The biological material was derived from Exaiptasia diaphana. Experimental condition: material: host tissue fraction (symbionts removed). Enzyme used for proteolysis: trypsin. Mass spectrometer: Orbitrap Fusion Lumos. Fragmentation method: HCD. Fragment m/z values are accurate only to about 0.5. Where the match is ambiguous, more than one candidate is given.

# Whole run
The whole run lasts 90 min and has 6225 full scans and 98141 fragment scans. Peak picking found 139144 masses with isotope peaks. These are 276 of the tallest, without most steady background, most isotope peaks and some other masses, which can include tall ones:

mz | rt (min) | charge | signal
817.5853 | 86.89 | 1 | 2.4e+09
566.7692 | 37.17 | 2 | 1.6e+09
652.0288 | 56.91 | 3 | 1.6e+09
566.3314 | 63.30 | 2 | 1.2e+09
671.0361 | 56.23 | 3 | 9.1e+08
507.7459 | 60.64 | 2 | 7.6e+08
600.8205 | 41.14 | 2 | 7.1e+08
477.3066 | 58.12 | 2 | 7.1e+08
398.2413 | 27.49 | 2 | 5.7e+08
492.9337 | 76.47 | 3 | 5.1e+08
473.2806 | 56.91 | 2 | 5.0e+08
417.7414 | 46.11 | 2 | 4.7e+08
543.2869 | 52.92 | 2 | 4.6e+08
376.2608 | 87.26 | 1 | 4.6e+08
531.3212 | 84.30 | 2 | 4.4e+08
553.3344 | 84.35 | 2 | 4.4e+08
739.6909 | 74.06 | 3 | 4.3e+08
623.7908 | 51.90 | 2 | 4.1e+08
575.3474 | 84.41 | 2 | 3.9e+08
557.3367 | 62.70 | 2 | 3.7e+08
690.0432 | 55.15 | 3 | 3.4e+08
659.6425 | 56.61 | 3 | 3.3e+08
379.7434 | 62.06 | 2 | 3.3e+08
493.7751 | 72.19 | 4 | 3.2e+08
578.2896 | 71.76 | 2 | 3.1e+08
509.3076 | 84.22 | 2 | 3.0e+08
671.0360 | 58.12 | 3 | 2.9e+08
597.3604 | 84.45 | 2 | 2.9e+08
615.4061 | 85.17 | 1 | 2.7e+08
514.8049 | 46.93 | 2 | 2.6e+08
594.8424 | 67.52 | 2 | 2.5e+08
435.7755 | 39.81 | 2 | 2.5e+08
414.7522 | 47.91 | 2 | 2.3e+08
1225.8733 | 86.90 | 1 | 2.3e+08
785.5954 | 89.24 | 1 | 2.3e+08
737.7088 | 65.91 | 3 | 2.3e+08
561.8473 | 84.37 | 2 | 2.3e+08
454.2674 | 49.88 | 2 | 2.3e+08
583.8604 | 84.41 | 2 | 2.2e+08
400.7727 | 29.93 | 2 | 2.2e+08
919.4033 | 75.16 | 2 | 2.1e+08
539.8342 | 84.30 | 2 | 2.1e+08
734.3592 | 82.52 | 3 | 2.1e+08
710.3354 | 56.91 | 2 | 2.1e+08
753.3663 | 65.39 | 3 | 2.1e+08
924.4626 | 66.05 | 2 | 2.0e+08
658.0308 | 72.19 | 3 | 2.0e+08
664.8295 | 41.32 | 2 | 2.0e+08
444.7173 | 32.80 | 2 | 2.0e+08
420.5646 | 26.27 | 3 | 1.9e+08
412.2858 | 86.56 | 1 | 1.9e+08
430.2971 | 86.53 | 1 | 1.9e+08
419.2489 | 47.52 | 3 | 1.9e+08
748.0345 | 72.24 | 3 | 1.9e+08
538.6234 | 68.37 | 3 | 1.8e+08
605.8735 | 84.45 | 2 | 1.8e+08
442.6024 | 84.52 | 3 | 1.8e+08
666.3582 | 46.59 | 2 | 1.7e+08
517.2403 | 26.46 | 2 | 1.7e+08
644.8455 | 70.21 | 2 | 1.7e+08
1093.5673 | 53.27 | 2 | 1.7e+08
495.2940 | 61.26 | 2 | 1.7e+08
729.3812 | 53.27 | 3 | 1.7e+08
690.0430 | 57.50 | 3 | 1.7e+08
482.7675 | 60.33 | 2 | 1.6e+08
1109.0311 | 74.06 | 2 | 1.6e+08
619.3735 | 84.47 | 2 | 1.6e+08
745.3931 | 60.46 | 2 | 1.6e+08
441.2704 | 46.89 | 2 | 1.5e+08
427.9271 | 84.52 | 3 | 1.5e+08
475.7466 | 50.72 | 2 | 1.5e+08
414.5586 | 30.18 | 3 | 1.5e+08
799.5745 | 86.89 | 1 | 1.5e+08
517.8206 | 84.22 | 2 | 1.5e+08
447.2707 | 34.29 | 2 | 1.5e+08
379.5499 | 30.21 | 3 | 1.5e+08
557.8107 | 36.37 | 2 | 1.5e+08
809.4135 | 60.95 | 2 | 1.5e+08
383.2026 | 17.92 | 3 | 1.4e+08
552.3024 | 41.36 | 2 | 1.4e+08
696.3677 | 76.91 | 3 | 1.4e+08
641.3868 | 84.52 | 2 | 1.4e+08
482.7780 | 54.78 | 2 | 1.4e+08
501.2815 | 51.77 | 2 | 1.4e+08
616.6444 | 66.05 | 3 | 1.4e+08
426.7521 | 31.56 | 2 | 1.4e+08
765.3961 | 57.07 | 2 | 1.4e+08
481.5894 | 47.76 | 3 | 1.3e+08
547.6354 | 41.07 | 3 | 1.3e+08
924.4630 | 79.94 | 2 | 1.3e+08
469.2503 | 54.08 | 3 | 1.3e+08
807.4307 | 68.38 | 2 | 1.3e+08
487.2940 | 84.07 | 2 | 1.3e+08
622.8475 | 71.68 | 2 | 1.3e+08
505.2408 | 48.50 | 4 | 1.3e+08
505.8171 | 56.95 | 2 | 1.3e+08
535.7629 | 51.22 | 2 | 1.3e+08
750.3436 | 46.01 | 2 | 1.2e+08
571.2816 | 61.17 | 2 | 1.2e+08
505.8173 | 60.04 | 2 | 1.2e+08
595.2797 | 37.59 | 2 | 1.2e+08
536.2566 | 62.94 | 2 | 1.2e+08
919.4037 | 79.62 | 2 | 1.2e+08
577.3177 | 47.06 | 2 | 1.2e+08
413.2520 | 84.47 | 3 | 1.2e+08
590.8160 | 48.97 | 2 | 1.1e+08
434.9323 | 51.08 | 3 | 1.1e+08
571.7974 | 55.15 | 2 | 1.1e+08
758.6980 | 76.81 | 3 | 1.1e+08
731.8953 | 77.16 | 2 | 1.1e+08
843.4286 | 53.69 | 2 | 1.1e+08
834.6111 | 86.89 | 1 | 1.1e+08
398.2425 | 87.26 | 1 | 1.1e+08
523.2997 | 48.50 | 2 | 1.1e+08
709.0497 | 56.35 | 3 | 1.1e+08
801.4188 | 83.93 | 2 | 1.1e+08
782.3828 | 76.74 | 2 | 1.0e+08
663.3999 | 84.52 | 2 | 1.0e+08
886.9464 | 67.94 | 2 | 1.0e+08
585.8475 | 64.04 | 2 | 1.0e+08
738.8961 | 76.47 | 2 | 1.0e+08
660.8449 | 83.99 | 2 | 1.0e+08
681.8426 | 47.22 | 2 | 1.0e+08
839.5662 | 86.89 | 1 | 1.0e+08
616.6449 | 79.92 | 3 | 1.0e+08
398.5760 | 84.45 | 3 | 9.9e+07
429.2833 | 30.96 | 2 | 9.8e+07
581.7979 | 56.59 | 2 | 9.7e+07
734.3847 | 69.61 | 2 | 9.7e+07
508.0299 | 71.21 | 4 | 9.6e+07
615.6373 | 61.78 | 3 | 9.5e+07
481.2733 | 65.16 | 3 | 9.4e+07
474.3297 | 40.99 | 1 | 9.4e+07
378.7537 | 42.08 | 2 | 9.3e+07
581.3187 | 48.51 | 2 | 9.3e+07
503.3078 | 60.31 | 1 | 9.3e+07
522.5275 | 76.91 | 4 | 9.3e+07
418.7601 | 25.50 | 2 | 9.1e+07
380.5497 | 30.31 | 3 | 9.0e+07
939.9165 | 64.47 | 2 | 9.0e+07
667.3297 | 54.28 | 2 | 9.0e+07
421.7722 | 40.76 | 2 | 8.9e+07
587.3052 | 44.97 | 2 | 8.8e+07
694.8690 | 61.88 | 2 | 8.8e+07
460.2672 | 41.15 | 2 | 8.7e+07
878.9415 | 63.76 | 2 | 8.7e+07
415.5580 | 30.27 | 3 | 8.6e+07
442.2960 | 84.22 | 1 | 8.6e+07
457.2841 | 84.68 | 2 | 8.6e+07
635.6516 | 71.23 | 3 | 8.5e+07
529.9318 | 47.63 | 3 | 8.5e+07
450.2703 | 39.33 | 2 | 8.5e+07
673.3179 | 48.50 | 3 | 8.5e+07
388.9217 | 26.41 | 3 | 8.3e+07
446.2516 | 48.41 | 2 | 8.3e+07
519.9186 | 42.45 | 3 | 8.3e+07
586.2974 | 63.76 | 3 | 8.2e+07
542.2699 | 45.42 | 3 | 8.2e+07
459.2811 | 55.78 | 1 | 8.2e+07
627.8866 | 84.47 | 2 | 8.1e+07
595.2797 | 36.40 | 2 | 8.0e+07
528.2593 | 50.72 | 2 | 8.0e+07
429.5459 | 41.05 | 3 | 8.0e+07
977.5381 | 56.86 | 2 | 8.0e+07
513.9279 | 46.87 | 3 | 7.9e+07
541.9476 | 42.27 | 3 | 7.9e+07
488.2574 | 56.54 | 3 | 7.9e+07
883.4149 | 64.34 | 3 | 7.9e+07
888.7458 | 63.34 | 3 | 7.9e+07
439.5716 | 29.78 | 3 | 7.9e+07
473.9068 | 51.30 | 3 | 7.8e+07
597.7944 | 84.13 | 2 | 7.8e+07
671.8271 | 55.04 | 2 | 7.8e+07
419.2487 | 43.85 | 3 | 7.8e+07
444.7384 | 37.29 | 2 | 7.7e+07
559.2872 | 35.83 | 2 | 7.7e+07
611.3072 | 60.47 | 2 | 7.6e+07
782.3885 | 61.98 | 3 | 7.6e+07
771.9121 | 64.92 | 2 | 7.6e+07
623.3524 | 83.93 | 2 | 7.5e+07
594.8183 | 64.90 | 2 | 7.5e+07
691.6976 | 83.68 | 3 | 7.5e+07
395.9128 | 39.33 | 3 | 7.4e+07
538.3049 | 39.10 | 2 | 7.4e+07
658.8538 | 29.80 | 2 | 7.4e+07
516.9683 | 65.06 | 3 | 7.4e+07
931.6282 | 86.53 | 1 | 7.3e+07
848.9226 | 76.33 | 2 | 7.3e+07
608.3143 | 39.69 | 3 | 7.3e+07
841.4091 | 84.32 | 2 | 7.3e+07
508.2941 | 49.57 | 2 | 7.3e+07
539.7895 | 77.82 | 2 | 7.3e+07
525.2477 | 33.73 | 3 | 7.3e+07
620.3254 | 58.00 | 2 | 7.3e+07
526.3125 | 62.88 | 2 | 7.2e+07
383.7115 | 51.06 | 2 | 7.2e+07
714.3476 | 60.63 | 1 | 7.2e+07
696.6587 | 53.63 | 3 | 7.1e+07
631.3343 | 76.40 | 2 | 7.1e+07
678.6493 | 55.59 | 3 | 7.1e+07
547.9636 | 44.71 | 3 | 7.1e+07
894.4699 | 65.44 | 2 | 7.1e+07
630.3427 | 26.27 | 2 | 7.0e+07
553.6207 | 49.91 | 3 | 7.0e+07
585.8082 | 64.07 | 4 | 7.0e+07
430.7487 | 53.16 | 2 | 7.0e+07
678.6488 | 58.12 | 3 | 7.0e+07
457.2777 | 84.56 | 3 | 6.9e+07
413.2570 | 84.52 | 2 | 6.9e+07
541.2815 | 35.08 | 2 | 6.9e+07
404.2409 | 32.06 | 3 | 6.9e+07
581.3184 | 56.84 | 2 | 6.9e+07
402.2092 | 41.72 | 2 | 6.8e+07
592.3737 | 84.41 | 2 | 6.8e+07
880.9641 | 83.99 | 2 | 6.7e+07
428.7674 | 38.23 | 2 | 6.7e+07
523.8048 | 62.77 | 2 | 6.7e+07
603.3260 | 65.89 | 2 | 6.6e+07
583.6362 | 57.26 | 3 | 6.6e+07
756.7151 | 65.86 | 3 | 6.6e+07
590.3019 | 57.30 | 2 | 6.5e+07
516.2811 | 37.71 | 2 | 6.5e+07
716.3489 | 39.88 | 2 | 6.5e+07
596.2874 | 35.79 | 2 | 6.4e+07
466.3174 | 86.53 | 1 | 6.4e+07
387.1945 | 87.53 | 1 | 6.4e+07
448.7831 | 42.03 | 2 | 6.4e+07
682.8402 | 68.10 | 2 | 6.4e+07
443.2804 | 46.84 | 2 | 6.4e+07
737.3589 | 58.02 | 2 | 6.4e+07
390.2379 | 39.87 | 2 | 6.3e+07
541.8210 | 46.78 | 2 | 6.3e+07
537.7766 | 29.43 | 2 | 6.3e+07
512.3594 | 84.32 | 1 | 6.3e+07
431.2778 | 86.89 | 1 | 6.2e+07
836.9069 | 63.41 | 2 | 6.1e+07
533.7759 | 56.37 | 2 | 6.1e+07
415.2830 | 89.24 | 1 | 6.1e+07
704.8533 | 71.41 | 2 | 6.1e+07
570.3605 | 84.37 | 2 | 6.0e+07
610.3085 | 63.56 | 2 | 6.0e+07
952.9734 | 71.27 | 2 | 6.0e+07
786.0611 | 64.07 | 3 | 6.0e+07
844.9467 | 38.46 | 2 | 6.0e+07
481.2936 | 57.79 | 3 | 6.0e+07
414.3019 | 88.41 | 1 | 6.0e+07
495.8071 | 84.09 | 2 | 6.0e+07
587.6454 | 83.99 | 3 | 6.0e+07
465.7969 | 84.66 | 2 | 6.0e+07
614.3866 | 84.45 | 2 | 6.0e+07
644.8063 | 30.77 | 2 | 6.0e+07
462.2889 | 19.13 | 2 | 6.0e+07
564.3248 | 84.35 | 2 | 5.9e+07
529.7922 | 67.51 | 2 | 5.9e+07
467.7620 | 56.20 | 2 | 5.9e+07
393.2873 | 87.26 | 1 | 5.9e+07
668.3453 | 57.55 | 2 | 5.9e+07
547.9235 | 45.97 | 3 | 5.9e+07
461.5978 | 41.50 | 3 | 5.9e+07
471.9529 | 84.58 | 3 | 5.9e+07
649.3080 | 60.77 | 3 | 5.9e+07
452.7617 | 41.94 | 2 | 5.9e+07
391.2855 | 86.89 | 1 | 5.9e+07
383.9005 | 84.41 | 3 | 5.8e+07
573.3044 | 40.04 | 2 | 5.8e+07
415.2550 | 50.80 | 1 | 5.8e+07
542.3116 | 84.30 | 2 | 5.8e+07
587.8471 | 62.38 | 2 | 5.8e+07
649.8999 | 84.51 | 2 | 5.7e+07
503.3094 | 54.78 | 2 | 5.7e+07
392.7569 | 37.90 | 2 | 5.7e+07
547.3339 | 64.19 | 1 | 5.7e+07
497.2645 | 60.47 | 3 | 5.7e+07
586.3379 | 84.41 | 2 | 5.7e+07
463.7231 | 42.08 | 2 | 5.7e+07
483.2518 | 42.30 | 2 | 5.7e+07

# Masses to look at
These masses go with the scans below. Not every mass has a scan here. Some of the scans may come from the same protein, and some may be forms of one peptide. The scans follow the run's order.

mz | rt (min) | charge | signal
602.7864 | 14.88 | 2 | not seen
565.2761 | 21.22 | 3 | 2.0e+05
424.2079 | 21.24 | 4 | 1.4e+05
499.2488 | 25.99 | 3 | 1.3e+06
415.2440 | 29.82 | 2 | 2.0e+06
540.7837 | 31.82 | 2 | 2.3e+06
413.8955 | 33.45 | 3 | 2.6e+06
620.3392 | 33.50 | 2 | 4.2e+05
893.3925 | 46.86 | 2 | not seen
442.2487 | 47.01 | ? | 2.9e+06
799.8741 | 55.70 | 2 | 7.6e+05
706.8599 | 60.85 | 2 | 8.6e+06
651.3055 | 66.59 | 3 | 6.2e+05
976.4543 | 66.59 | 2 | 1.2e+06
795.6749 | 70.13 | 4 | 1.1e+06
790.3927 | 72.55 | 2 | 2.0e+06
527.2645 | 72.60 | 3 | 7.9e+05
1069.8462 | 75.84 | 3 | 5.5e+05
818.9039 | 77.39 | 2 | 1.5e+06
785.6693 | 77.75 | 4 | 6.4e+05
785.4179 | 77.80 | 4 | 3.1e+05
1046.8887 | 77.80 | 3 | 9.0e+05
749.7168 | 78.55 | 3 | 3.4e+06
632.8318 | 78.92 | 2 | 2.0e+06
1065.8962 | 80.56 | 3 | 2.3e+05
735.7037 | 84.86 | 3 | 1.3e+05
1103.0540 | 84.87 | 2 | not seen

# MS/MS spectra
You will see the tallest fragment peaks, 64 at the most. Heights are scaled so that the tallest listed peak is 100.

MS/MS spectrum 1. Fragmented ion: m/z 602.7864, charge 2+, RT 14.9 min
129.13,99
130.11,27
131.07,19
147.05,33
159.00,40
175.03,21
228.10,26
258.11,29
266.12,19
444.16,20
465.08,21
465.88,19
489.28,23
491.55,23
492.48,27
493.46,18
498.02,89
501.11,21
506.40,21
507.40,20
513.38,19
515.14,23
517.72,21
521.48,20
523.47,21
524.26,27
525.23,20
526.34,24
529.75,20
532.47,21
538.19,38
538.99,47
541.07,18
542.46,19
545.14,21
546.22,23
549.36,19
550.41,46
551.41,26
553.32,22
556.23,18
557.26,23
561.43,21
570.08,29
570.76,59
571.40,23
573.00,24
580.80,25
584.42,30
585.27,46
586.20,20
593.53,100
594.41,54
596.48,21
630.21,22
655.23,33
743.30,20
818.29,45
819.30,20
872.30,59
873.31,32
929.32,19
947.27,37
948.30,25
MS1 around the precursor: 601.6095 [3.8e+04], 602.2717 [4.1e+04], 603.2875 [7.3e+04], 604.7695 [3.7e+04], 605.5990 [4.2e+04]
Peptide call: SAVEYGHENAK
ID confidence: 0.45
Other possibilities: anything else, 0.55
Protein: Aminopeptidase (A0A913XU19), if the peptide is right
Annotated peaks: y1 147.05 | y6 655.23 | y7 818.29 | y8 947.27 | b2 159.00 | b3 258.11 | y1-H2O 129.13 | y4-NH3 444.16 | y8-H2O 929.32 | prec-H2O++ 593.53 | y7 13C 819.30 | y8 13C 948.30

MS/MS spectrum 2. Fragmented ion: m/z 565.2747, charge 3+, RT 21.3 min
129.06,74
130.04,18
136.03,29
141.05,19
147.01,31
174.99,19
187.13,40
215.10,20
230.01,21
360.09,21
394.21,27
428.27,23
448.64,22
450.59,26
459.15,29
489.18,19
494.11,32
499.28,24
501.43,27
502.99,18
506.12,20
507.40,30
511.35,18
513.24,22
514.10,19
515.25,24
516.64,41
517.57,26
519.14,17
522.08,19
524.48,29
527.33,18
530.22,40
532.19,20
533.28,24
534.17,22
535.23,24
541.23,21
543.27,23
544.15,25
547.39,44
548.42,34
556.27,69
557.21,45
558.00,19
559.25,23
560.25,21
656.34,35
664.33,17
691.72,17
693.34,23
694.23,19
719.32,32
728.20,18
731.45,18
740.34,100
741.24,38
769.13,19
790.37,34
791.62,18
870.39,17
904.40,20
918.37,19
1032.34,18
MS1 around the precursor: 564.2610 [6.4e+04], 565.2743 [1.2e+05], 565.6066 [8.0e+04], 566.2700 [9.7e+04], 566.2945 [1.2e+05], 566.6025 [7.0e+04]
Peptide call: ITPAHDHNDYAVGQR
ID confidence: 0.99
Protein: Valine--tRNA ligase (A0A913YCG2)
Annotated peaks: y1 174.99 | y3 360.09 | y4 459.15 | y6 693.34 | y11++ 656.34 | y12++ 691.72 | y13++ 740.34 | y13+++ 494.11 | b2 215.10 | b9++ 501.43 | y5-NH3 513.24 | a2 187.13 | y5 or y9++ 530.22 | imm Y 136.03

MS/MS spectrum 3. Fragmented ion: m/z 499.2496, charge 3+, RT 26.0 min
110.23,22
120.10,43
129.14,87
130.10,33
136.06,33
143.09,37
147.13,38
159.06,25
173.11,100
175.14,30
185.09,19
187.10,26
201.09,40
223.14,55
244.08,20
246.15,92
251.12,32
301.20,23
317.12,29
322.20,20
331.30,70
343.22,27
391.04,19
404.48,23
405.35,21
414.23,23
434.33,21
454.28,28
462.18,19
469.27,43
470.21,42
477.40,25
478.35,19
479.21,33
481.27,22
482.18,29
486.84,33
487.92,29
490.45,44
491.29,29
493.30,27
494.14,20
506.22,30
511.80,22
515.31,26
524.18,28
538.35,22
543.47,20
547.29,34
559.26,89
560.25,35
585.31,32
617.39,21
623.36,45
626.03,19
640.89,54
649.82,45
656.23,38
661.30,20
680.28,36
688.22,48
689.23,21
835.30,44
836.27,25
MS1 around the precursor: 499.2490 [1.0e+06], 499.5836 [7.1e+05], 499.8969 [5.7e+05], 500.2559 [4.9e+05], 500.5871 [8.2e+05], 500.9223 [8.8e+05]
Peptide call: HIATTHFEPTDAR
ID confidence: 0.99
Protein: Aminopeptidase (A0A913XU19)
Annotated peaks: y1 175.14 | y2 246.15 | y4 462.18 | y5 559.26 | y6 688.22 | y7 835.30 | y8++ 486.84 | y11++ 623.36 | y12++ 680.28 | b2 251.12 | b3 322.20 | b5 524.18 | b6++ 331.30 | b8++ 469.27 | b11++ 626.03 | y3-H2O 343.22 | b5-H2O 506.22 | a2 223.14 | b6 or b12++ 661.30 | prec-H2O+++ 493.30 | imm F 120.10 | y5 13C 560.25 | y6 13C 689.23 | y7 13C 836.27

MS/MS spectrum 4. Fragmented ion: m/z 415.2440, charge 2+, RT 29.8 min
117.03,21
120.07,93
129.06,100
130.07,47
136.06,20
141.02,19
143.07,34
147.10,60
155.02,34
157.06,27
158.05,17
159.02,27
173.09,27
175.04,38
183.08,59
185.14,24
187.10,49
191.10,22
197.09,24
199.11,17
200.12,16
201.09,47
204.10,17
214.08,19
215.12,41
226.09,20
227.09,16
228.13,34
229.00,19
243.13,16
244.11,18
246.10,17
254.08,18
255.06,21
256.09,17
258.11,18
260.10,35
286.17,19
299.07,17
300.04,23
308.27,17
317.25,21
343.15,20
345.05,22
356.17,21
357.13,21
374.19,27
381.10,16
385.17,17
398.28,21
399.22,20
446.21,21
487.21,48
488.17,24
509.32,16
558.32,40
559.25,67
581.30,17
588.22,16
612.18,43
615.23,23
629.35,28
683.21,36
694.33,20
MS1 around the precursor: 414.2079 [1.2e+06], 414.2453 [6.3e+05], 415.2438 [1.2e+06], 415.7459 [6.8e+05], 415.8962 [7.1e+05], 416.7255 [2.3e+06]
Peptide call: EAAALNLK
ID confidence: 0.99
Protein: Phosphatase PP2A regulatory subunit A/Splicing factor 3B subunit 1-like HEAT repeat domain-containing protein (A0A913Y220)
Annotated peaks: y1 147.10 | y2 260.10 | y3 374.19 | y4 487.21 | y5 558.32 | y6 629.35 | b2 201.09 | b4 343.15 | b7 683.21 | y1-H2O 129.06 | y2-NH3 243.13 | y3-H2O 356.17 | y3-NH3 357.13 | b2-H2O 183.08 | b3-H2O 254.08 | a2 173.09 | a3 244.11

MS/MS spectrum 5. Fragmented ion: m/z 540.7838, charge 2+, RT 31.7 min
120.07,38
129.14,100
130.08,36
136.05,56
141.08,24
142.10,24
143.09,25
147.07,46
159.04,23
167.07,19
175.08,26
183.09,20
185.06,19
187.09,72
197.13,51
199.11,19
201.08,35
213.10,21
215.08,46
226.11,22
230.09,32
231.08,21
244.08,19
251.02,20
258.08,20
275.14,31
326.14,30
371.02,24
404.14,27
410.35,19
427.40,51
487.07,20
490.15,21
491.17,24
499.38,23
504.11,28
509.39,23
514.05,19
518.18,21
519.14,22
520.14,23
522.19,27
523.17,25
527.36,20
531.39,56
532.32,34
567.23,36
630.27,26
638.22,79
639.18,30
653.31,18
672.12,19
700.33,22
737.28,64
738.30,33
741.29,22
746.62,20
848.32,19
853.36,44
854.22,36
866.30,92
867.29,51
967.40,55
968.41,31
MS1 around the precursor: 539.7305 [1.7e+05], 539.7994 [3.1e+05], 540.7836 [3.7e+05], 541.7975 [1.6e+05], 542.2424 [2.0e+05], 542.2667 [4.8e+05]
Peptide call: LTEVAYEGAK
ID confidence: 0.99
Protein: MARVEL domain-containing protein (A0A913WUG3)
Annotated peaks: y1 147.07 | y3 275.14 | y4 404.14 | y5 567.23 | y6 638.22 | y7 737.28 | y8 866.30 | y9 967.40 | b2 215.08 | y3-NH3 258.08 | y8-H2O 848.32 | b2-H2O 197.13 | b3-H2O 326.14 | a2 187.09 | prec-H2O++ 531.39 | imm Y 136.05 | y6 13C 639.18 | y7 13C 738.30 | y8 13C 867.29 | y9 13C 968.41

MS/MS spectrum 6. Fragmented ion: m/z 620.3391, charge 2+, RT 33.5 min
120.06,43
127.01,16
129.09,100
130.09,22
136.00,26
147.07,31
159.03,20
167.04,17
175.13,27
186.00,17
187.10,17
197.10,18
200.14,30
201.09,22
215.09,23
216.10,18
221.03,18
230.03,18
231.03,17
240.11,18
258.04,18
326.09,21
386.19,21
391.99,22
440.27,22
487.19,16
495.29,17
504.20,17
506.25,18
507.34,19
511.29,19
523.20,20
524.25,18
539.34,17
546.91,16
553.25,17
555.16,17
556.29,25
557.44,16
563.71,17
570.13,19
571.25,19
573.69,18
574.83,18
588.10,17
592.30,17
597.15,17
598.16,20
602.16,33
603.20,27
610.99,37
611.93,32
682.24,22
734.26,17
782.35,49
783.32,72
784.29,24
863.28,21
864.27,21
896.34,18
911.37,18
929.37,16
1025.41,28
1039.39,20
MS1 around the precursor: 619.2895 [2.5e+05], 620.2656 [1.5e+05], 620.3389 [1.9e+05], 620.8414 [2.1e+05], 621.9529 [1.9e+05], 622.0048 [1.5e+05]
Peptide call: LTEITELHQR
ID confidence: 0.99
Protein: Tropomyosin (A0A913X7Q0)
Annotated peaks: y1 175.13 | y3 440.27 | y4 553.25 | y5 682.24 | y6 783.32 | y7 896.34 | y8 1025.41 | y9++ 563.71 | b2 215.09 | b2-H2O 197.10 | b3-H2O 326.09 | b7-H2O 782.35 | a2 187.10 | prec-H2O++ 610.99 | y6 13C 784.29

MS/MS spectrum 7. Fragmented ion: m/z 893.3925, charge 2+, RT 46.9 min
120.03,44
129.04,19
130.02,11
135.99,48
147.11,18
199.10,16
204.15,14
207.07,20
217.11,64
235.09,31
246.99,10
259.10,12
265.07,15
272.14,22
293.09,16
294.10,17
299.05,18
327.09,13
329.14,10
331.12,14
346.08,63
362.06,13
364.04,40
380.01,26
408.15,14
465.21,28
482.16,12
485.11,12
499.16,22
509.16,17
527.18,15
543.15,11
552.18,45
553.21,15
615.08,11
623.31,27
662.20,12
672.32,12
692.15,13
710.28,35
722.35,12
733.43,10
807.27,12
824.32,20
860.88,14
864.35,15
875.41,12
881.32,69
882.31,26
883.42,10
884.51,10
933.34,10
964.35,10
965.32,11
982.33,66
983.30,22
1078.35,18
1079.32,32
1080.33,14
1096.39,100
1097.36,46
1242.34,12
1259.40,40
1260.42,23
Peptide call: FSEYYNTGNSASGNFK
ID confidence: 0.99
Protein: CUB domain-containing protein (A0A913WQ97)
Annotated peaks: y1 147.11 | y2 294.10 | y3 408.15 | y4 465.21 | y5 552.18 | y6 623.31 | y7 710.28 | y8 824.32 | y9 881.32 | y10 982.33 | y11 1096.39 | y12 1259.40 | b2 235.09 | b3 364.04 | b4 527.18 | y1-H2O 129.04 | y8-NH3 807.27 | y9-NH3 864.35 | y10-H2O 964.35 | y10-NH3 965.32 | b2-H2O 217.11 | b3-H2O 346.08 | b4-H2O 509.16 | a2 207.07 | a4 499.16 | a5 662.20 | imm Y 135.99 | y5 13C 553.21 | y9 13C 882.31 | y10 13C 983.30 | y11 13C 1097.36 | y12 13C 1260.42

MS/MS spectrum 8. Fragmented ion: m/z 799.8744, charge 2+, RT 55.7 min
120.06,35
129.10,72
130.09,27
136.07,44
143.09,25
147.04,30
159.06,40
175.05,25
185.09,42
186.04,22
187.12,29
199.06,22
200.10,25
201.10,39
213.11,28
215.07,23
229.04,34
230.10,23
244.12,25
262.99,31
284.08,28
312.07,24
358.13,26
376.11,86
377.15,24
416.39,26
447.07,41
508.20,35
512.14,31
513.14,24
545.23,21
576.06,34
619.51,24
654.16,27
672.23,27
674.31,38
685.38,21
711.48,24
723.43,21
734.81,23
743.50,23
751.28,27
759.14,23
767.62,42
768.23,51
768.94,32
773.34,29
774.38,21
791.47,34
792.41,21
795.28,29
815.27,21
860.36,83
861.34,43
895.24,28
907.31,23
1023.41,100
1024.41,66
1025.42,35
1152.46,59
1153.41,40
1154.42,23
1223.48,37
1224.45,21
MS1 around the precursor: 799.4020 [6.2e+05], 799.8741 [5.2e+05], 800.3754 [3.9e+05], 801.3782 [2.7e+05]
Peptide call: (+42.01)-ADM(+15.99)AEYSVEELRK
ID confidence: 0.99
Protein: SAP domain-containing protein (A0A913X0B7)
Annotated peaks: y1 147.04 | y4 545.23 | y5 674.31 | y6 773.34 | y7 860.36 | y8 1023.41 | y8++ 512.14 | y9 1152.46 | y10 1223.48 | y12++ 743.50 | b2 229.04 | b3 376.11 | b4 447.07 | b5 576.06 | b3-H2O 358.13 | b8-H2O 907.31 | a2 201.10 | imm Y 136.07 | b3 13C 377.15 | y7 13C 861.34 | y8 13C 1024.41 | y9 13C 1153.41 | y10 13C 1224.45

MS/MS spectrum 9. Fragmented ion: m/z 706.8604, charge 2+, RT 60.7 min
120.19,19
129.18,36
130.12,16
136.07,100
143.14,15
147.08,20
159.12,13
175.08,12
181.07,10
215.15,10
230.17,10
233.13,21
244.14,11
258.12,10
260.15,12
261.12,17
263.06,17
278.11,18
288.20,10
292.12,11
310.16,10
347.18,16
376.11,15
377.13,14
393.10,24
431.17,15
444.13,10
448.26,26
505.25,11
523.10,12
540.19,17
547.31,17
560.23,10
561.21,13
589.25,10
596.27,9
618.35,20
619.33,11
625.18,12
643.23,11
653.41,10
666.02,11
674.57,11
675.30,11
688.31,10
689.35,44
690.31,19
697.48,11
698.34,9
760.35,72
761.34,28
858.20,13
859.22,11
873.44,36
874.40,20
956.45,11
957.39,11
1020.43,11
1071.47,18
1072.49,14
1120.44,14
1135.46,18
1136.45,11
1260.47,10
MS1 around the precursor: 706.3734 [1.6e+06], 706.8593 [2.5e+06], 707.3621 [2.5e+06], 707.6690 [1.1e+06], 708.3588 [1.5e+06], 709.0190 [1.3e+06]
Peptide call: YNDM(+15.99)IAAAVTSLK
ID confidence: 0.99
Protein: H15 domain-containing protein (A0A913XM95)
Annotated peaks: y1 147.08 | y2 260.15 | y3 347.18 | y4 448.26 | y5 547.31 | y6 618.35 | y7 689.35 | y8 760.35 | y9 873.44 | y10 1020.43 | b2 278.11 | b3 393.10 | b4 540.19 | y1-H2O 129.18 | y4-NH3 431.17 | b2-NH3 261.12 | b3-NH3 376.11 | b4-NH3 523.10 | a5 625.18 | b11-H2O or y11 1135.46 | y7 13C 690.31 | y8 13C 761.34 | y9 13C 874.40

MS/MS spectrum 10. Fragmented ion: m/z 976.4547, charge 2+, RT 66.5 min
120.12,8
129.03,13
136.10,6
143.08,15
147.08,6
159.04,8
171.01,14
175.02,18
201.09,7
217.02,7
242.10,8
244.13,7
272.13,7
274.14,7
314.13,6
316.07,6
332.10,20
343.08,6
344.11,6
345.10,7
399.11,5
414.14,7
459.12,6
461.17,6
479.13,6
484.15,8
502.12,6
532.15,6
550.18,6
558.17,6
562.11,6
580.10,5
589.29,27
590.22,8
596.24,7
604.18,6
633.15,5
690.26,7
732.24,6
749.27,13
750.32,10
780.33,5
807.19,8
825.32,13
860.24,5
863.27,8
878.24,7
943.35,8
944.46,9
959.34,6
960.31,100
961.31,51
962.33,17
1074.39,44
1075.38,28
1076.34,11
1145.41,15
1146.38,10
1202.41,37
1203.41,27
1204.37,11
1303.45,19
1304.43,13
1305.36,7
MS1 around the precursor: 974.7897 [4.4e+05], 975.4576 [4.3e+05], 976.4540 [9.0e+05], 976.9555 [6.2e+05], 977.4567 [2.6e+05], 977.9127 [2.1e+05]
Peptide call: AVTDDFTGANPNC(+57.02)PFAVR
ID confidence: 0.99
Protein: Dipeptidyl peptidase 2 (A0A913WNT3)
Annotated peaks: y1 175.02 | y2 274.14 | y3 345.10 | y5 589.29 | y6 749.27 | y7 863.27 | y8 960.31 | y9 1074.39 | y10 1145.41 | y11 1202.41 | y12 1303.45 | b2 171.01 | b3 272.13 | b5 502.12 | b8 807.19 | b9 878.24 | y8-NH3 943.35 | b5-H2O 484.15 | b9-H2O 860.24 | a2 143.08 | a3 244.13 | y5 13C 590.22 | y8 13C 961.31 | y9 13C 1075.38 | y10 13C 1146.38 | y12 13C 1304.43

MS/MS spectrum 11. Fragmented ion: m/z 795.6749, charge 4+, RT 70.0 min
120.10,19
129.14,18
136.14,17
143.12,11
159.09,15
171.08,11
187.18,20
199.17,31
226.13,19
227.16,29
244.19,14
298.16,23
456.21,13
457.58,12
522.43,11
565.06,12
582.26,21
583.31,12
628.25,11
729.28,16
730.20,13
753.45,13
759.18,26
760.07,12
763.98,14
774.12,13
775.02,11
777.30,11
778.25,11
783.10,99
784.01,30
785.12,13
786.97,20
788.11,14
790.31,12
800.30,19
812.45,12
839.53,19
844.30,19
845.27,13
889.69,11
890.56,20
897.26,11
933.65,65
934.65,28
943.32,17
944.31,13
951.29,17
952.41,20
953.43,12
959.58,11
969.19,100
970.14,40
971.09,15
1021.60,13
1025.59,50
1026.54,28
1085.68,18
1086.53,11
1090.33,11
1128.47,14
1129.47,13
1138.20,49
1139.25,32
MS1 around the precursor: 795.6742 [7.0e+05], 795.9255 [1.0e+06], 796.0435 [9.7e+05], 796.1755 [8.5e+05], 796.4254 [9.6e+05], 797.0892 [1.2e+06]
Peptide call: ILAVENC(+57.02)PQIASTLPNEDKE(+57.02)SLLMPIVK
ID confidence: 0.25
Other possibilities: anything else, 0.75
Protein: Phosphatase PP2A regulatory subunit A/Splicing factor 3B subunit 1-like HEAT repeat domain-containing protein (A0A913Y220), if the peptide is right
Annotated peaks: y4 456.21 | y9 1086.53 | y13++ 786.97 | y18++ 1021.60 | b2 227.16 | b3 298.16 | b7 800.30 | b9 1025.59 | y16-H2O++ 933.65 | a2 199.17 | b9 13C 1026.54

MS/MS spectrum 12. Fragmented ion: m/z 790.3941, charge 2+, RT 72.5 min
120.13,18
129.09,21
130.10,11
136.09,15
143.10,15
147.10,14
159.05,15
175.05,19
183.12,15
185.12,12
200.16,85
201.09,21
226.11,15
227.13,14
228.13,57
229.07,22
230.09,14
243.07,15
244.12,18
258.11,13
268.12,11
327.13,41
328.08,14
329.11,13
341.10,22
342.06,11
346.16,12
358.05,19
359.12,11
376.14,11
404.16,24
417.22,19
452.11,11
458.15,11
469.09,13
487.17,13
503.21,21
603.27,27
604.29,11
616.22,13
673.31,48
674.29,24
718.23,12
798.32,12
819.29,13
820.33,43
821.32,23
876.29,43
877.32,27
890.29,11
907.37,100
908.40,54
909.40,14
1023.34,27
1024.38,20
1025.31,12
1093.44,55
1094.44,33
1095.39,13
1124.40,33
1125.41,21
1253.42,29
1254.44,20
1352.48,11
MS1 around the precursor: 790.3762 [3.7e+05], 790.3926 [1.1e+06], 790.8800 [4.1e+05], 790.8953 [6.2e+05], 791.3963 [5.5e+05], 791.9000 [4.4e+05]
Peptide call: NLVETFGTDWAQAK
ID confidence: 0.99
Protein: Phosphatase PP2A regulatory subunit A/Splicing factor 3B subunit 1-like HEAT repeat domain-containing protein (A0A913Y220)
Annotated peaks: y1 147.10 | y3 346.16 | y4 417.22 | y5 603.27 | y6 718.23 | y7 819.29 | y8 876.29 | y9 1023.34 | y10 1124.40 | y11 1253.42 | y12 1352.48 | b2 228.13 | b3 327.13 | a2 or y2-H2O 200.16 | imm W 159.05 | y5 13C 604.29 | y8 13C 877.32 | y9 13C 1024.38 | y10 13C 1125.41 | y11 13C 1254.44

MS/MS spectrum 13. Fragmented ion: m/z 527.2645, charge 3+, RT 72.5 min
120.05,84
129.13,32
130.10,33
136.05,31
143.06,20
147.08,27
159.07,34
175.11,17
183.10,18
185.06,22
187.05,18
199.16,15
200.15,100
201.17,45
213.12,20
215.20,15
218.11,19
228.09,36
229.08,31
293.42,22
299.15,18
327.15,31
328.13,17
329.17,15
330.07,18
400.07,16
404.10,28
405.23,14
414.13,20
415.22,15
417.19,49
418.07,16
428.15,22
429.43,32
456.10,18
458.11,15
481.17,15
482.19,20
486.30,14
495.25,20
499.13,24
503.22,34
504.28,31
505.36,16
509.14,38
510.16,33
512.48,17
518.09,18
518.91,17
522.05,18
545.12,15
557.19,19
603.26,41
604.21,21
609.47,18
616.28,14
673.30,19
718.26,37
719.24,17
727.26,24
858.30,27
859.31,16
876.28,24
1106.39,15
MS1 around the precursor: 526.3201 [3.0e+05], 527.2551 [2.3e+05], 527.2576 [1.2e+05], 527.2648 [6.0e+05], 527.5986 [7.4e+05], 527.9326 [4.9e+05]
Same neutral mass as scan 12, in a different charge state and at about the same time. The peaks in common include scan 12's b2, b3, y1, y4, y5, y6 and y8.
Peptide call: NLVETFGTDWAQAK
ID confidence: 0.99
Protein: Phosphatase PP2A regulatory subunit A/Splicing factor 3B subunit 1-like HEAT repeat domain-containing protein (A0A913Y220)
Annotated peaks: y1 147.08 | y2 218.11 | y4 417.19 | y5 603.26 | y6 718.26 | y8 876.28 | y9++ 512.48 | b2 228.09 | b3 327.15 | b4 456.10 | b5 557.19 | y1-H2O 129.13 | a3 299.15 | a4 428.15 | a2 or y2-H2O 200.15 | imm F 120.05 | imm W 159.07 | y4 13C 418.07 | y5 13C 604.21 | y6 13C 719.24

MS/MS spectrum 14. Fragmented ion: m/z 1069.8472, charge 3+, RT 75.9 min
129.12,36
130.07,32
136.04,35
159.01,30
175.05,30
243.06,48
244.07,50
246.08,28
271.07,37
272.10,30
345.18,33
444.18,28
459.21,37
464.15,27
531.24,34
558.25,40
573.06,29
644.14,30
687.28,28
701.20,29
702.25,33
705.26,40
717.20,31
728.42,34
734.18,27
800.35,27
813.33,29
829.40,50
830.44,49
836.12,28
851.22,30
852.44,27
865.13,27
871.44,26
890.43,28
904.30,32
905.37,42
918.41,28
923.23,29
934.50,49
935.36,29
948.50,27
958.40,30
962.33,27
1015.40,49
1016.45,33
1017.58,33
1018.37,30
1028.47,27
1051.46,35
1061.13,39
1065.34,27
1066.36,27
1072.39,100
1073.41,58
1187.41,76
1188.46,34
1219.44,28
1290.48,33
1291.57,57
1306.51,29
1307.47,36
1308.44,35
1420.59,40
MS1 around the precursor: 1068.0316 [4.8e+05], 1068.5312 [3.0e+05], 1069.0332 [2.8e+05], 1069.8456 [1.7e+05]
Peptide call: ETLDKQGYTTELQDFSYDGGETGINVVAR at M+1
ID confidence: 0.90
Protein: CUB domain-containing protein (A0A913WQ97)
Annotated peaks: y1 175.05 | y2 246.08 | y3 345.18 | y4 444.18 | y5 558.25 | y7 728.42 | y8 829.40 | y9 958.40 | y10 1015.40 | y11 1072.39 | y12 1187.41 | b4 459.21 | b8-NH3 918.41 | a6 687.28 | imm Y 136.04 | y10 13C 1016.45 | y11 13C 1073.41 | y12 13C 1188.46

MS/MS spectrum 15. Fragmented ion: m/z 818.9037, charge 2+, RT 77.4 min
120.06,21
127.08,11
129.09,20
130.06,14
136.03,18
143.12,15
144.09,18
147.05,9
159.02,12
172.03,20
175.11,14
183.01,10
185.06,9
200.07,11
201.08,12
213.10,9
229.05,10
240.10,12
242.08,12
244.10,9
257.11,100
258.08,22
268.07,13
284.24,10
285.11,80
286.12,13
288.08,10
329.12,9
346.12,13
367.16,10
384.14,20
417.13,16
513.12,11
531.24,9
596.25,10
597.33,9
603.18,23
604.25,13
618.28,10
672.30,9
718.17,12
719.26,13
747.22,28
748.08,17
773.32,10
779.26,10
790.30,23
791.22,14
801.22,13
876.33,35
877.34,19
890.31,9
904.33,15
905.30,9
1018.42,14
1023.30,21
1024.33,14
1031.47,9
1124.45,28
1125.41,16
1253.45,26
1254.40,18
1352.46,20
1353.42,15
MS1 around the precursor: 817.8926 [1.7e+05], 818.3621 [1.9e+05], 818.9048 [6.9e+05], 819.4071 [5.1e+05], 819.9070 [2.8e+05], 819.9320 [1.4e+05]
Against scan 12, the neutral mass is about 57.02 Da heavier. The peaks in common include scan 12's y4, y5, y6, y8, y9, y10, y11 and y12. Shifted by that mass: scan 12's b2 to 285.11, b3 to 384.14.
Peptide call: (+57.02)-NLVETFGTDWAQAK
ID confidence: 0.80
Other possibilities: anything else, 0.20
Protein: Phosphatase PP2A regulatory subunit A/Splicing factor 3B subunit 1-like HEAT repeat domain-containing protein (A0A913Y220), if the peptide is right
Annotated peaks: y1 147.05 | y3 346.12 | y4 417.13 | y5 603.18 | y6 718.17 | y8 876.33 | y9 1023.30 | y10 1124.45 | y11 1253.45 | y12 1352.46 | b1 172.03 | b2 285.11 | b3 384.14 | b4 513.12 | y1-H2O 129.09 | y2-H2O 200.07 | y2-NH3 201.08 | y3-NH3 329.12 | b2-NH3 268.07 | b3-NH3 367.16 | b5-H2O 596.25 | a2 257.11 | a7 790.30 | b7-NH3 or y7-H2O 801.22 | imm F 120.06 | imm W 159.02 | y8 13C 877.34 | y9 13C 1024.33 | y10 13C 1125.41 | y11 13C 1254.40 | y12 13C 1353.42

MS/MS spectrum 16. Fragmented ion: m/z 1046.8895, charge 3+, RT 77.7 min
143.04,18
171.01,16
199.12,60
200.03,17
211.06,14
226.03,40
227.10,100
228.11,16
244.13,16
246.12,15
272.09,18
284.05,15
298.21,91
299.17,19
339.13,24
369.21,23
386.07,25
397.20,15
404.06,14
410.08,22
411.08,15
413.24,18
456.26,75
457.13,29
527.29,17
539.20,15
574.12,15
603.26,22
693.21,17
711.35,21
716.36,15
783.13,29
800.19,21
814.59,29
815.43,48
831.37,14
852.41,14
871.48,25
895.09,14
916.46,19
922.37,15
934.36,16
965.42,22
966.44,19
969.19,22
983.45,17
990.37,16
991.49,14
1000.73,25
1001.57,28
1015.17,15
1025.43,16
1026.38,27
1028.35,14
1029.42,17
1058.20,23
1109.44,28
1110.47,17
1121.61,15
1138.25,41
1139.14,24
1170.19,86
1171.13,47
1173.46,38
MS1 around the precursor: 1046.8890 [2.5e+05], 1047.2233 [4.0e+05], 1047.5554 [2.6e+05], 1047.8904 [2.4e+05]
Peptide call: ILAVENC(+57.02)PQIASTLPNEDKESLLM(+15.99)PIVK
ID confidence: 0.99
Protein: Phosphatase PP2A regulatory subunit A/Splicing factor 3B subunit 1-like HEAT repeat domain-containing protein (A0A913Y220)
Annotated peaks: y2 246.12 | y4 456.26 | y5 603.26 | y6 716.36 | y8 916.46 | y10 1173.46 | y15++ 871.48 | y16++ 922.37 | y17++ 965.42 | y20++ 1121.61 | y21++ 1170.19 | b2 227.10 | b3 298.21 | b4 397.20 | b9 1025.43 | b18++ 983.45 | b16-H2O++ 852.41 | a2 199.12 | a4 369.21 | y4 13C 457.13

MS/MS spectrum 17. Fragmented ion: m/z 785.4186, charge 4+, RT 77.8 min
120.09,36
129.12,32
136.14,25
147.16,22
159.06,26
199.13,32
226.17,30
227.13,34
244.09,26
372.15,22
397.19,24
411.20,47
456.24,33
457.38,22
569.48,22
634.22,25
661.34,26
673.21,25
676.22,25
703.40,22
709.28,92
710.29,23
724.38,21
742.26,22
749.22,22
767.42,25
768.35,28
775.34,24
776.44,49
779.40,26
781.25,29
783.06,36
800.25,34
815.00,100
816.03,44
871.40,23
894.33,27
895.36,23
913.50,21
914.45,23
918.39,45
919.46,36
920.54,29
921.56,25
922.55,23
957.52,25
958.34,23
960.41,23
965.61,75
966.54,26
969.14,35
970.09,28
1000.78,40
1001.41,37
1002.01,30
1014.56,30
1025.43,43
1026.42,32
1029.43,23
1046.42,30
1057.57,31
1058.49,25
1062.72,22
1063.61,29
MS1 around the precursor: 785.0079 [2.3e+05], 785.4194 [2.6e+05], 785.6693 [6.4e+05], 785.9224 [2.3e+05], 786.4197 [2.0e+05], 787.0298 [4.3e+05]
Same neutral mass as scan 16, at another charge and at about the same time. Recurring here: that scan's b2, b4, b9, y4, y15++ and y17++.
Peptide call: ILAVENC(+57.02)PQIASTLPNEDKESLLM(+15.99)PIVK
ID confidence: 0.90
Protein: Phosphatase PP2A regulatory subunit A/Splicing factor 3B subunit 1-like HEAT repeat domain-containing protein (A0A913Y220)
Annotated peaks: y1 147.16 | y4 456.24 | y12++ 709.28 | y14++ 815.00 | y15++ 871.40 | y17++ 965.61 | y18++ 1000.78 | y19++ 1057.57 | b2 227.13 | b4 397.19 | b7 800.25 | b9 1025.43 | y1-H2O 129.12 | a2 199.13 | prec-H2O++++ 781.25 | b9 13C 1026.42

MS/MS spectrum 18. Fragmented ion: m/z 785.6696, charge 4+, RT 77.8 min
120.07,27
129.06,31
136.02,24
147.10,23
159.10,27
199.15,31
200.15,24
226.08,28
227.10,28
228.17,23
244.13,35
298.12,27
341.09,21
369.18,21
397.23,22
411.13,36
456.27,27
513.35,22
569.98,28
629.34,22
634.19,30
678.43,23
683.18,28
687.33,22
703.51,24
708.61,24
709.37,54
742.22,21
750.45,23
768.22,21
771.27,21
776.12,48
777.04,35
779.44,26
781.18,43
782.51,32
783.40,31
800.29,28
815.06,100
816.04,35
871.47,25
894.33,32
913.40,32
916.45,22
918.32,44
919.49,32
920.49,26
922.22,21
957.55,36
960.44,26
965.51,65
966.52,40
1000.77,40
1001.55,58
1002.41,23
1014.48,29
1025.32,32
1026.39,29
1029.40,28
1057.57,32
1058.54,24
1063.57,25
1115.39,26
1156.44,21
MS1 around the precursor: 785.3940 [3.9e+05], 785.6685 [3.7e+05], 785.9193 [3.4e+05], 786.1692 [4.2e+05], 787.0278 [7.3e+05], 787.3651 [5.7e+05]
Peptide call: ILAVENC(+57.02)PQIASTLPNEDKESLLM(+15.99)PIVK at M+1
ID confidence: 0.99
Protein: Phosphatase PP2A regulatory subunit A/Splicing factor 3B subunit 1-like HEAT repeat domain-containing protein (A0A913Y220)
Annotated peaks: y1 147.10 | y4 456.27 | y8 916.45 | y12++ 709.37 | y14++ 815.06 | y15++ 871.47 | y16++ 922.22 | y17++ 965.51 | y19++ 1057.57 | b3 298.12 | b4 397.23 | b7 800.29 | b9 1025.32 | b10++ 569.98 | y1-H2O 129.06 | a2 199.15 | prec-H2O++++ 781.18

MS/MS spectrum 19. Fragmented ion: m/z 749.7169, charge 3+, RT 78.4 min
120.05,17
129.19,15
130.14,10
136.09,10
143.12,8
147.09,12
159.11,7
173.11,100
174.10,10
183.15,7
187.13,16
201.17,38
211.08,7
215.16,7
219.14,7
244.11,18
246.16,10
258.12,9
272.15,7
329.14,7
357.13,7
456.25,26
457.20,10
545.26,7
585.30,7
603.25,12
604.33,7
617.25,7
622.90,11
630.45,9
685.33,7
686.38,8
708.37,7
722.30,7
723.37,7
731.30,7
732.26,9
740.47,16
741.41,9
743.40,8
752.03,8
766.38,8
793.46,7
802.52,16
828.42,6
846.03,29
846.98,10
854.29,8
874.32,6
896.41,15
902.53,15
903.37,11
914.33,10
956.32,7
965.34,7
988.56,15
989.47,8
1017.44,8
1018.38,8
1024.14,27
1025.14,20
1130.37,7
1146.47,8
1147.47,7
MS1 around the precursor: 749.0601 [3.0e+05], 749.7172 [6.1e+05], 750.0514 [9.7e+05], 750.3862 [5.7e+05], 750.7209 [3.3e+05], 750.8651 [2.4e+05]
Peptide call: SIAGDLSTQDLENHYFPLVK
ID confidence: 0.99
Protein: Phosphatase PP2A regulatory subunit A/Splicing factor 3B subunit 1-like HEAT repeat domain-containing protein (A0A913Y220)
Annotated peaks: y1 147.09 | y2 246.16 | y4 456.25 | y5 603.25 | y6 766.38 | y8 1017.44 | y9 1146.47 | y10++ 630.45 | y12++ 752.03 | y13++ 802.52 | y14++ 846.03 | y15++ 902.53 | y18++ 1024.14 | b2 201.17 | b3 272.15 | b4 329.14 | b16++ 896.41 | y1-H2O 129.19 | y5-H2O 585.30 | y13-H2O++ 793.46 | b2-H2O 183.15 | b14-H2O++ 732.26 | a2 173.11 | a3 244.11 | y17++ or b10 988.56 | imm F 120.05 | imm Y 136.09 | y4 13C 457.20 | y9 13C 1147.47

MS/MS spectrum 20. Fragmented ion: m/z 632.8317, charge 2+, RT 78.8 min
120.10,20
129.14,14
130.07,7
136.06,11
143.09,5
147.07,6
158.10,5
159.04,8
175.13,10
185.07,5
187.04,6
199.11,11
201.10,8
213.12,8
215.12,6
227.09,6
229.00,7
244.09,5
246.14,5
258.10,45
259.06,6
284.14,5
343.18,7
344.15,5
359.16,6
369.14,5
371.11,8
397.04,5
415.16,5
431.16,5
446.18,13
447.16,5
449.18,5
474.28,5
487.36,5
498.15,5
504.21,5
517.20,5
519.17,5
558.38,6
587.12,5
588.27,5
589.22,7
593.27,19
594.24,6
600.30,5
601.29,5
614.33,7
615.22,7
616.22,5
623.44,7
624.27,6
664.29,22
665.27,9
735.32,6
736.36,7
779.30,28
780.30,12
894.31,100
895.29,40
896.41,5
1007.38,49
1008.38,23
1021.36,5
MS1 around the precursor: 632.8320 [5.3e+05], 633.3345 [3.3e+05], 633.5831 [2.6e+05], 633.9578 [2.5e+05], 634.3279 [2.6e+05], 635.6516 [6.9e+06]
Peptide call: SGLIDDAFSLAR
ID confidence: 0.99
Protein: Aminopeptidase (A0A913XU19)
Annotated peaks: y1 175.13 | y2 246.14 | y3 359.16 | y4 446.18 | y5 593.27 | y6 664.29 | y7 779.30 | y8 894.31 | y9 1007.38 | y9++ 504.21 | y11++ 589.22 | b3 258.10 | b4 371.11 | y1-NH3 158.10 | y2-NH3 229.00 | a4 343.18 | imm F 120.10 | y4 13C 447.16 | y5 13C 594.24 | y6 13C 665.27 | y7 13C 780.30 | y8 13C 895.29 | y9 13C 1008.38

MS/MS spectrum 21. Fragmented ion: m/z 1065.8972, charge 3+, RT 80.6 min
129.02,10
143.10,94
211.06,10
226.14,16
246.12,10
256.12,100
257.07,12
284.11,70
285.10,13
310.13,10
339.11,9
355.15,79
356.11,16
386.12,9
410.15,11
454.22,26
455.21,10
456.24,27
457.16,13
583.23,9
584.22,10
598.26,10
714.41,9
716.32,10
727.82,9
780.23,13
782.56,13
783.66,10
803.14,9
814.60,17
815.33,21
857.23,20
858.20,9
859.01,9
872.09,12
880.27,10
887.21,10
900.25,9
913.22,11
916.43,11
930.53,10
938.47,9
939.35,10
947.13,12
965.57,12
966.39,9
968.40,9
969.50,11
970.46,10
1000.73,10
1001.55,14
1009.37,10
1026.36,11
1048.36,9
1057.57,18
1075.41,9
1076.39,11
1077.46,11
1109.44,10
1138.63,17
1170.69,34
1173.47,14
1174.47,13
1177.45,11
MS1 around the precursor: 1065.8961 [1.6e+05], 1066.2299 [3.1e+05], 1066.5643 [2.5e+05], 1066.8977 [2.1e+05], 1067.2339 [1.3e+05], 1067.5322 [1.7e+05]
Against scan 16, the neutral mass is about 57.02 Da heavier. The peaks in common include scan 16's y2, y4, y6, y8, y10 and y17++. Moved by the same mass: that scan's b2 to 284.11, b3 to 355.15, b4 to 454.22.
Peptide call: (+57.02)-ILAVENC(+57.02)PQIASTLPNEDKESLLM(+15.99)PIVK
ID confidence: 0.75
Other possibilities: anything else, 0.25
Protein: Phosphatase PP2A regulatory subunit A/Splicing factor 3B subunit 1-like HEAT repeat domain-containing protein (A0A913Y220), if the peptide is right
Annotated peaks: y2 246.12 | y4 456.24 | y6 716.32 | y8 916.43 | y10 1173.47 | y14++ 815.33 | y17++ 965.57 | y19++ 1057.57 | b2 284.11 | b3 355.15 | b4 454.22 | b5 583.23 | y1-H2O 129.02 | a1 143.10 | a2 256.12 | b3 13C 356.11 | b4 13C 455.21

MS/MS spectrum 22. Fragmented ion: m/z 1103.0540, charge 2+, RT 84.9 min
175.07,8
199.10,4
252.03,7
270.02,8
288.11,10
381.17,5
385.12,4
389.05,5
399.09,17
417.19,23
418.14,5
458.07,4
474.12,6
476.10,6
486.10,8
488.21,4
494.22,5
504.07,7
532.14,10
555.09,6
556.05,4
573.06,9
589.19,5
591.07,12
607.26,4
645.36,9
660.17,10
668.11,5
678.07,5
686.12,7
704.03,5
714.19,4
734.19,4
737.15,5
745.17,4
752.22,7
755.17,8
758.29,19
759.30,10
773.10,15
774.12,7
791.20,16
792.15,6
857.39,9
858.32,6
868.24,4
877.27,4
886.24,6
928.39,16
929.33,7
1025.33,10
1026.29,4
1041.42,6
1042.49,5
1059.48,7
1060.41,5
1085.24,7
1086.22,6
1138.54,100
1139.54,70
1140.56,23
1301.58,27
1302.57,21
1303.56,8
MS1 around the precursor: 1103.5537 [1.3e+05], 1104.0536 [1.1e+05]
Peptide call: (+42.01)-ASSEGDDSLYPIAVLIDELR
ID confidence: 0.99
Protein: Phosphatase PP2A regulatory subunit A/Splicing factor 3B subunit 1-like HEAT repeat domain-containing protein (A0A913Y220)
Annotated peaks: y1 175.07 | y4 532.14 | y5 645.36 | y6 758.29 | y7 857.39 | y8 928.39 | y9 1041.42 | y10 1138.54 | y11 1301.58 | b5 474.12 | b6 589.19 | b7 704.03 | b8 791.20 | b4-H2O 399.09 | b7-H2O 686.12 | b8-H2O 773.10 | b9-H2O 886.24 | a4 389.05 | b3-H2O or y2-H2O 270.02 | y2 or b3 288.11 | y3 or b4 417.19 | y6 13C 759.30 | b8-H2O 13C 774.12 | b8 13C 792.15 | y7 13C 858.32 | y8 13C 929.33 | y9 13C 1042.49 | y10 13C 1139.54 | y11 13C 1302.57

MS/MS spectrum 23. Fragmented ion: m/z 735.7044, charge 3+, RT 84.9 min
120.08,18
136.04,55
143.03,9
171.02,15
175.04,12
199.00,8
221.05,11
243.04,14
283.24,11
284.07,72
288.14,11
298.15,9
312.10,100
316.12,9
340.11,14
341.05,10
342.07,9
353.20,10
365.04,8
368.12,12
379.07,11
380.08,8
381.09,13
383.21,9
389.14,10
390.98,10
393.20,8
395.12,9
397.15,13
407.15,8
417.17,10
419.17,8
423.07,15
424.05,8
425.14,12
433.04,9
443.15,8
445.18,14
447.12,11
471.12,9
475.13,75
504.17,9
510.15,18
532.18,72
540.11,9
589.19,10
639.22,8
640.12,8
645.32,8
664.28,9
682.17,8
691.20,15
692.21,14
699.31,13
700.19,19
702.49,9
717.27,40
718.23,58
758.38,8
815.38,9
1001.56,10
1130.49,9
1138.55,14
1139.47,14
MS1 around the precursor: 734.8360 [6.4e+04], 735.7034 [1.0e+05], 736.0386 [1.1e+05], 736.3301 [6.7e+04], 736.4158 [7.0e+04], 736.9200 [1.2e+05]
The same neutral mass as scan 22, at another charge and at about the same time. Shared peaks include that scan's b6, y1, y4, y5, y6 and y10.
Peptide call: (+42.01)-ASSEGDDSLYPIAVLIDELR
ID confidence: 0.90
Protein: Phosphatase PP2A regulatory subunit A/Splicing factor 3B subunit 1-like HEAT repeat domain-containing protein (A0A913Y220)
Annotated peaks: y1 175.04 | y4 532.18 | y5 645.32 | y6 758.38 | y10 1138.55 | b6 589.19 | b12++ 639.22 | y2 or b3 288.14 | y3 or b4 417.17 | imm Y 136.04

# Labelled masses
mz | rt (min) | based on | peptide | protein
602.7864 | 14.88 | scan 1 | SAVEYGHENAK (only a guess) | Aminopeptidase (A0A913XU19), if the peptide is right
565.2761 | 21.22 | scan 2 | ITPAHDHNDYAVGQR | Valine--tRNA ligase (A0A913YCG2)
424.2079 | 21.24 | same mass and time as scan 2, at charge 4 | ITPAHDHNDYAVGQR | Valine--tRNA ligase (A0A913YCG2)
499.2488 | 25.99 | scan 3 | HIATTHFEPTDAR | Aminopeptidase (A0A913XU19)
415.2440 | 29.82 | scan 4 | EAAALNLK | Phosphatase PP2A regulatory subunit A/Splicing factor 3B subunit 1-like HEAT repeat domain-containing protein (A0A913Y220)
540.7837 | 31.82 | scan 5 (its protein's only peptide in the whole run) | LTEVAYEGAK | MARVEL domain-containing protein (A0A913WUG3) (rests on one peptide)
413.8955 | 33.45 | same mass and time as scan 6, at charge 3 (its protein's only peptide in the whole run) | LTEITELHQR | Tropomyosin (A0A913X7Q0) (rests on one peptide)
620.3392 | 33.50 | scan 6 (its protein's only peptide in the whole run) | LTEITELHQR | Tropomyosin (A0A913X7Q0) (rests on one peptide)
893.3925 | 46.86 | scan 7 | FSEYYNTGNSASGNFK | CUB domain-containing protein (A0A913WQ97)
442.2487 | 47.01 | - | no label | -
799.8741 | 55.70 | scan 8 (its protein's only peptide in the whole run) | (+42.01)-ADM(+15.99)AEYSVEELRK | SAP domain-containing protein (A0A913X0B7) (rests on one peptide)
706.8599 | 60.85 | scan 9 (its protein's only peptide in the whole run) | YNDM(+15.99)IAAAVTSLK | H15 domain-containing protein (A0A913XM95) (rests on one peptide)
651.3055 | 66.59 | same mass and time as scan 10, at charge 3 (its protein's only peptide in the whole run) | AVTDDFTGANPNC(+57.02)PFAVR | Dipeptidyl peptidase 2 (A0A913WNT3) (rests on one peptide)
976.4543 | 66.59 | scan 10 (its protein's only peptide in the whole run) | AVTDDFTGANPNC(+57.02)PFAVR | Dipeptidyl peptidase 2 (A0A913WNT3) (rests on one peptide)
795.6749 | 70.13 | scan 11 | ILAVENC(+57.02)PQIASTLPNEDKE(+57.02)SLLMPIVK (only a guess) | Phosphatase PP2A regulatory subunit A/Splicing factor 3B subunit 1-like HEAT repeat domain-containing protein (A0A913Y220), if the peptide is right
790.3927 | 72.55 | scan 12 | NLVETFGTDWAQAK | Phosphatase PP2A regulatory subunit A/Splicing factor 3B subunit 1-like HEAT repeat domain-containing protein (A0A913Y220)
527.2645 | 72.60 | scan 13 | NLVETFGTDWAQAK | Phosphatase PP2A regulatory subunit A/Splicing factor 3B subunit 1-like HEAT repeat domain-containing protein (A0A913Y220)
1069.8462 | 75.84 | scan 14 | ETLDKQGYTTELQDFSYDGGETGINVVAR at M+1 | CUB domain-containing protein (A0A913WQ97)
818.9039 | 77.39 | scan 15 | (+57.02)-NLVETFGTDWAQAK (uncertain) | Phosphatase PP2A regulatory subunit A/Splicing factor 3B subunit 1-like HEAT repeat domain-containing protein (A0A913Y220), if the peptide is right
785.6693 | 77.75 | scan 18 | ILAVENC(+57.02)PQIASTLPNEDKESLLM(+15.99)PIVK at M+1 | Phosphatase PP2A regulatory subunit A/Splicing factor 3B subunit 1-like HEAT repeat domain-containing protein (A0A913Y220)
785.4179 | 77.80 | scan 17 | ILAVENC(+57.02)PQIASTLPNEDKESLLM(+15.99)PIVK | Phosphatase PP2A regulatory subunit A/Splicing factor 3B subunit 1-like HEAT repeat domain-containing protein (A0A913Y220)
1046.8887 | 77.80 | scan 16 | ILAVENC(+57.02)PQIASTLPNEDKESLLM(+15.99)PIVK | Phosphatase PP2A regulatory subunit A/Splicing factor 3B subunit 1-like HEAT repeat domain-containing protein (A0A913Y220)
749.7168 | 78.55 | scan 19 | SIAGDLSTQDLENHYFPLVK | Phosphatase PP2A regulatory subunit A/Splicing factor 3B subunit 1-like HEAT repeat domain-containing protein (A0A913Y220)
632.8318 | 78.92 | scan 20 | SGLIDDAFSLAR | Aminopeptidase (A0A913XU19)
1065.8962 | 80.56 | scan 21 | (+57.02)-ILAVENC(+57.02)PQIASTLPNEDKESLLM(+15.99)PIVK (uncertain) | Phosphatase PP2A regulatory subunit A/Splicing factor 3B subunit 1-like HEAT repeat domain-containing protein (A0A913Y220), if the peptide is right
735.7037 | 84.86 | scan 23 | (+42.01)-ASSEGDDSLYPIAVLIDELR | Phosphatase PP2A regulatory subunit A/Splicing factor 3B subunit 1-like HEAT repeat domain-containing protein (A0A913Y220)
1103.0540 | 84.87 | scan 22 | (+42.01)-ASSEGDDSLYPIAVLIDELR | Phosphatase PP2A regulatory subunit A/Splicing factor 3B subunit 1-like HEAT repeat domain-containing protein (A0A913Y220)

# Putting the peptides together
- Scans 3 and 20: 2 peptides of Aminopeptidase (A0A913XU19). These scans cover residues 254-266 and 704-715 of its 1064 residues. Scan 1 may belong here too.
- Scans 4, 12, 13, 16, 17, 18, 19, 22 and 23: 5 peptides of Phosphatase PP2A regulatory subunit A/Splicing factor 3B subunit 1-like HEAT repeat domain-containing protein (A0A913Y220). These scans cover residues 2-21, 114-133, 222-249 and 460-481 of its 586 residues. Scans 11, 15 and 21 may belong here too.
- Scans 7 and 14: 2 peptides of CUB domain-containing protein (A0A913WQ97). These scans cover residues 68-96 and 264-279 of its 518 residues.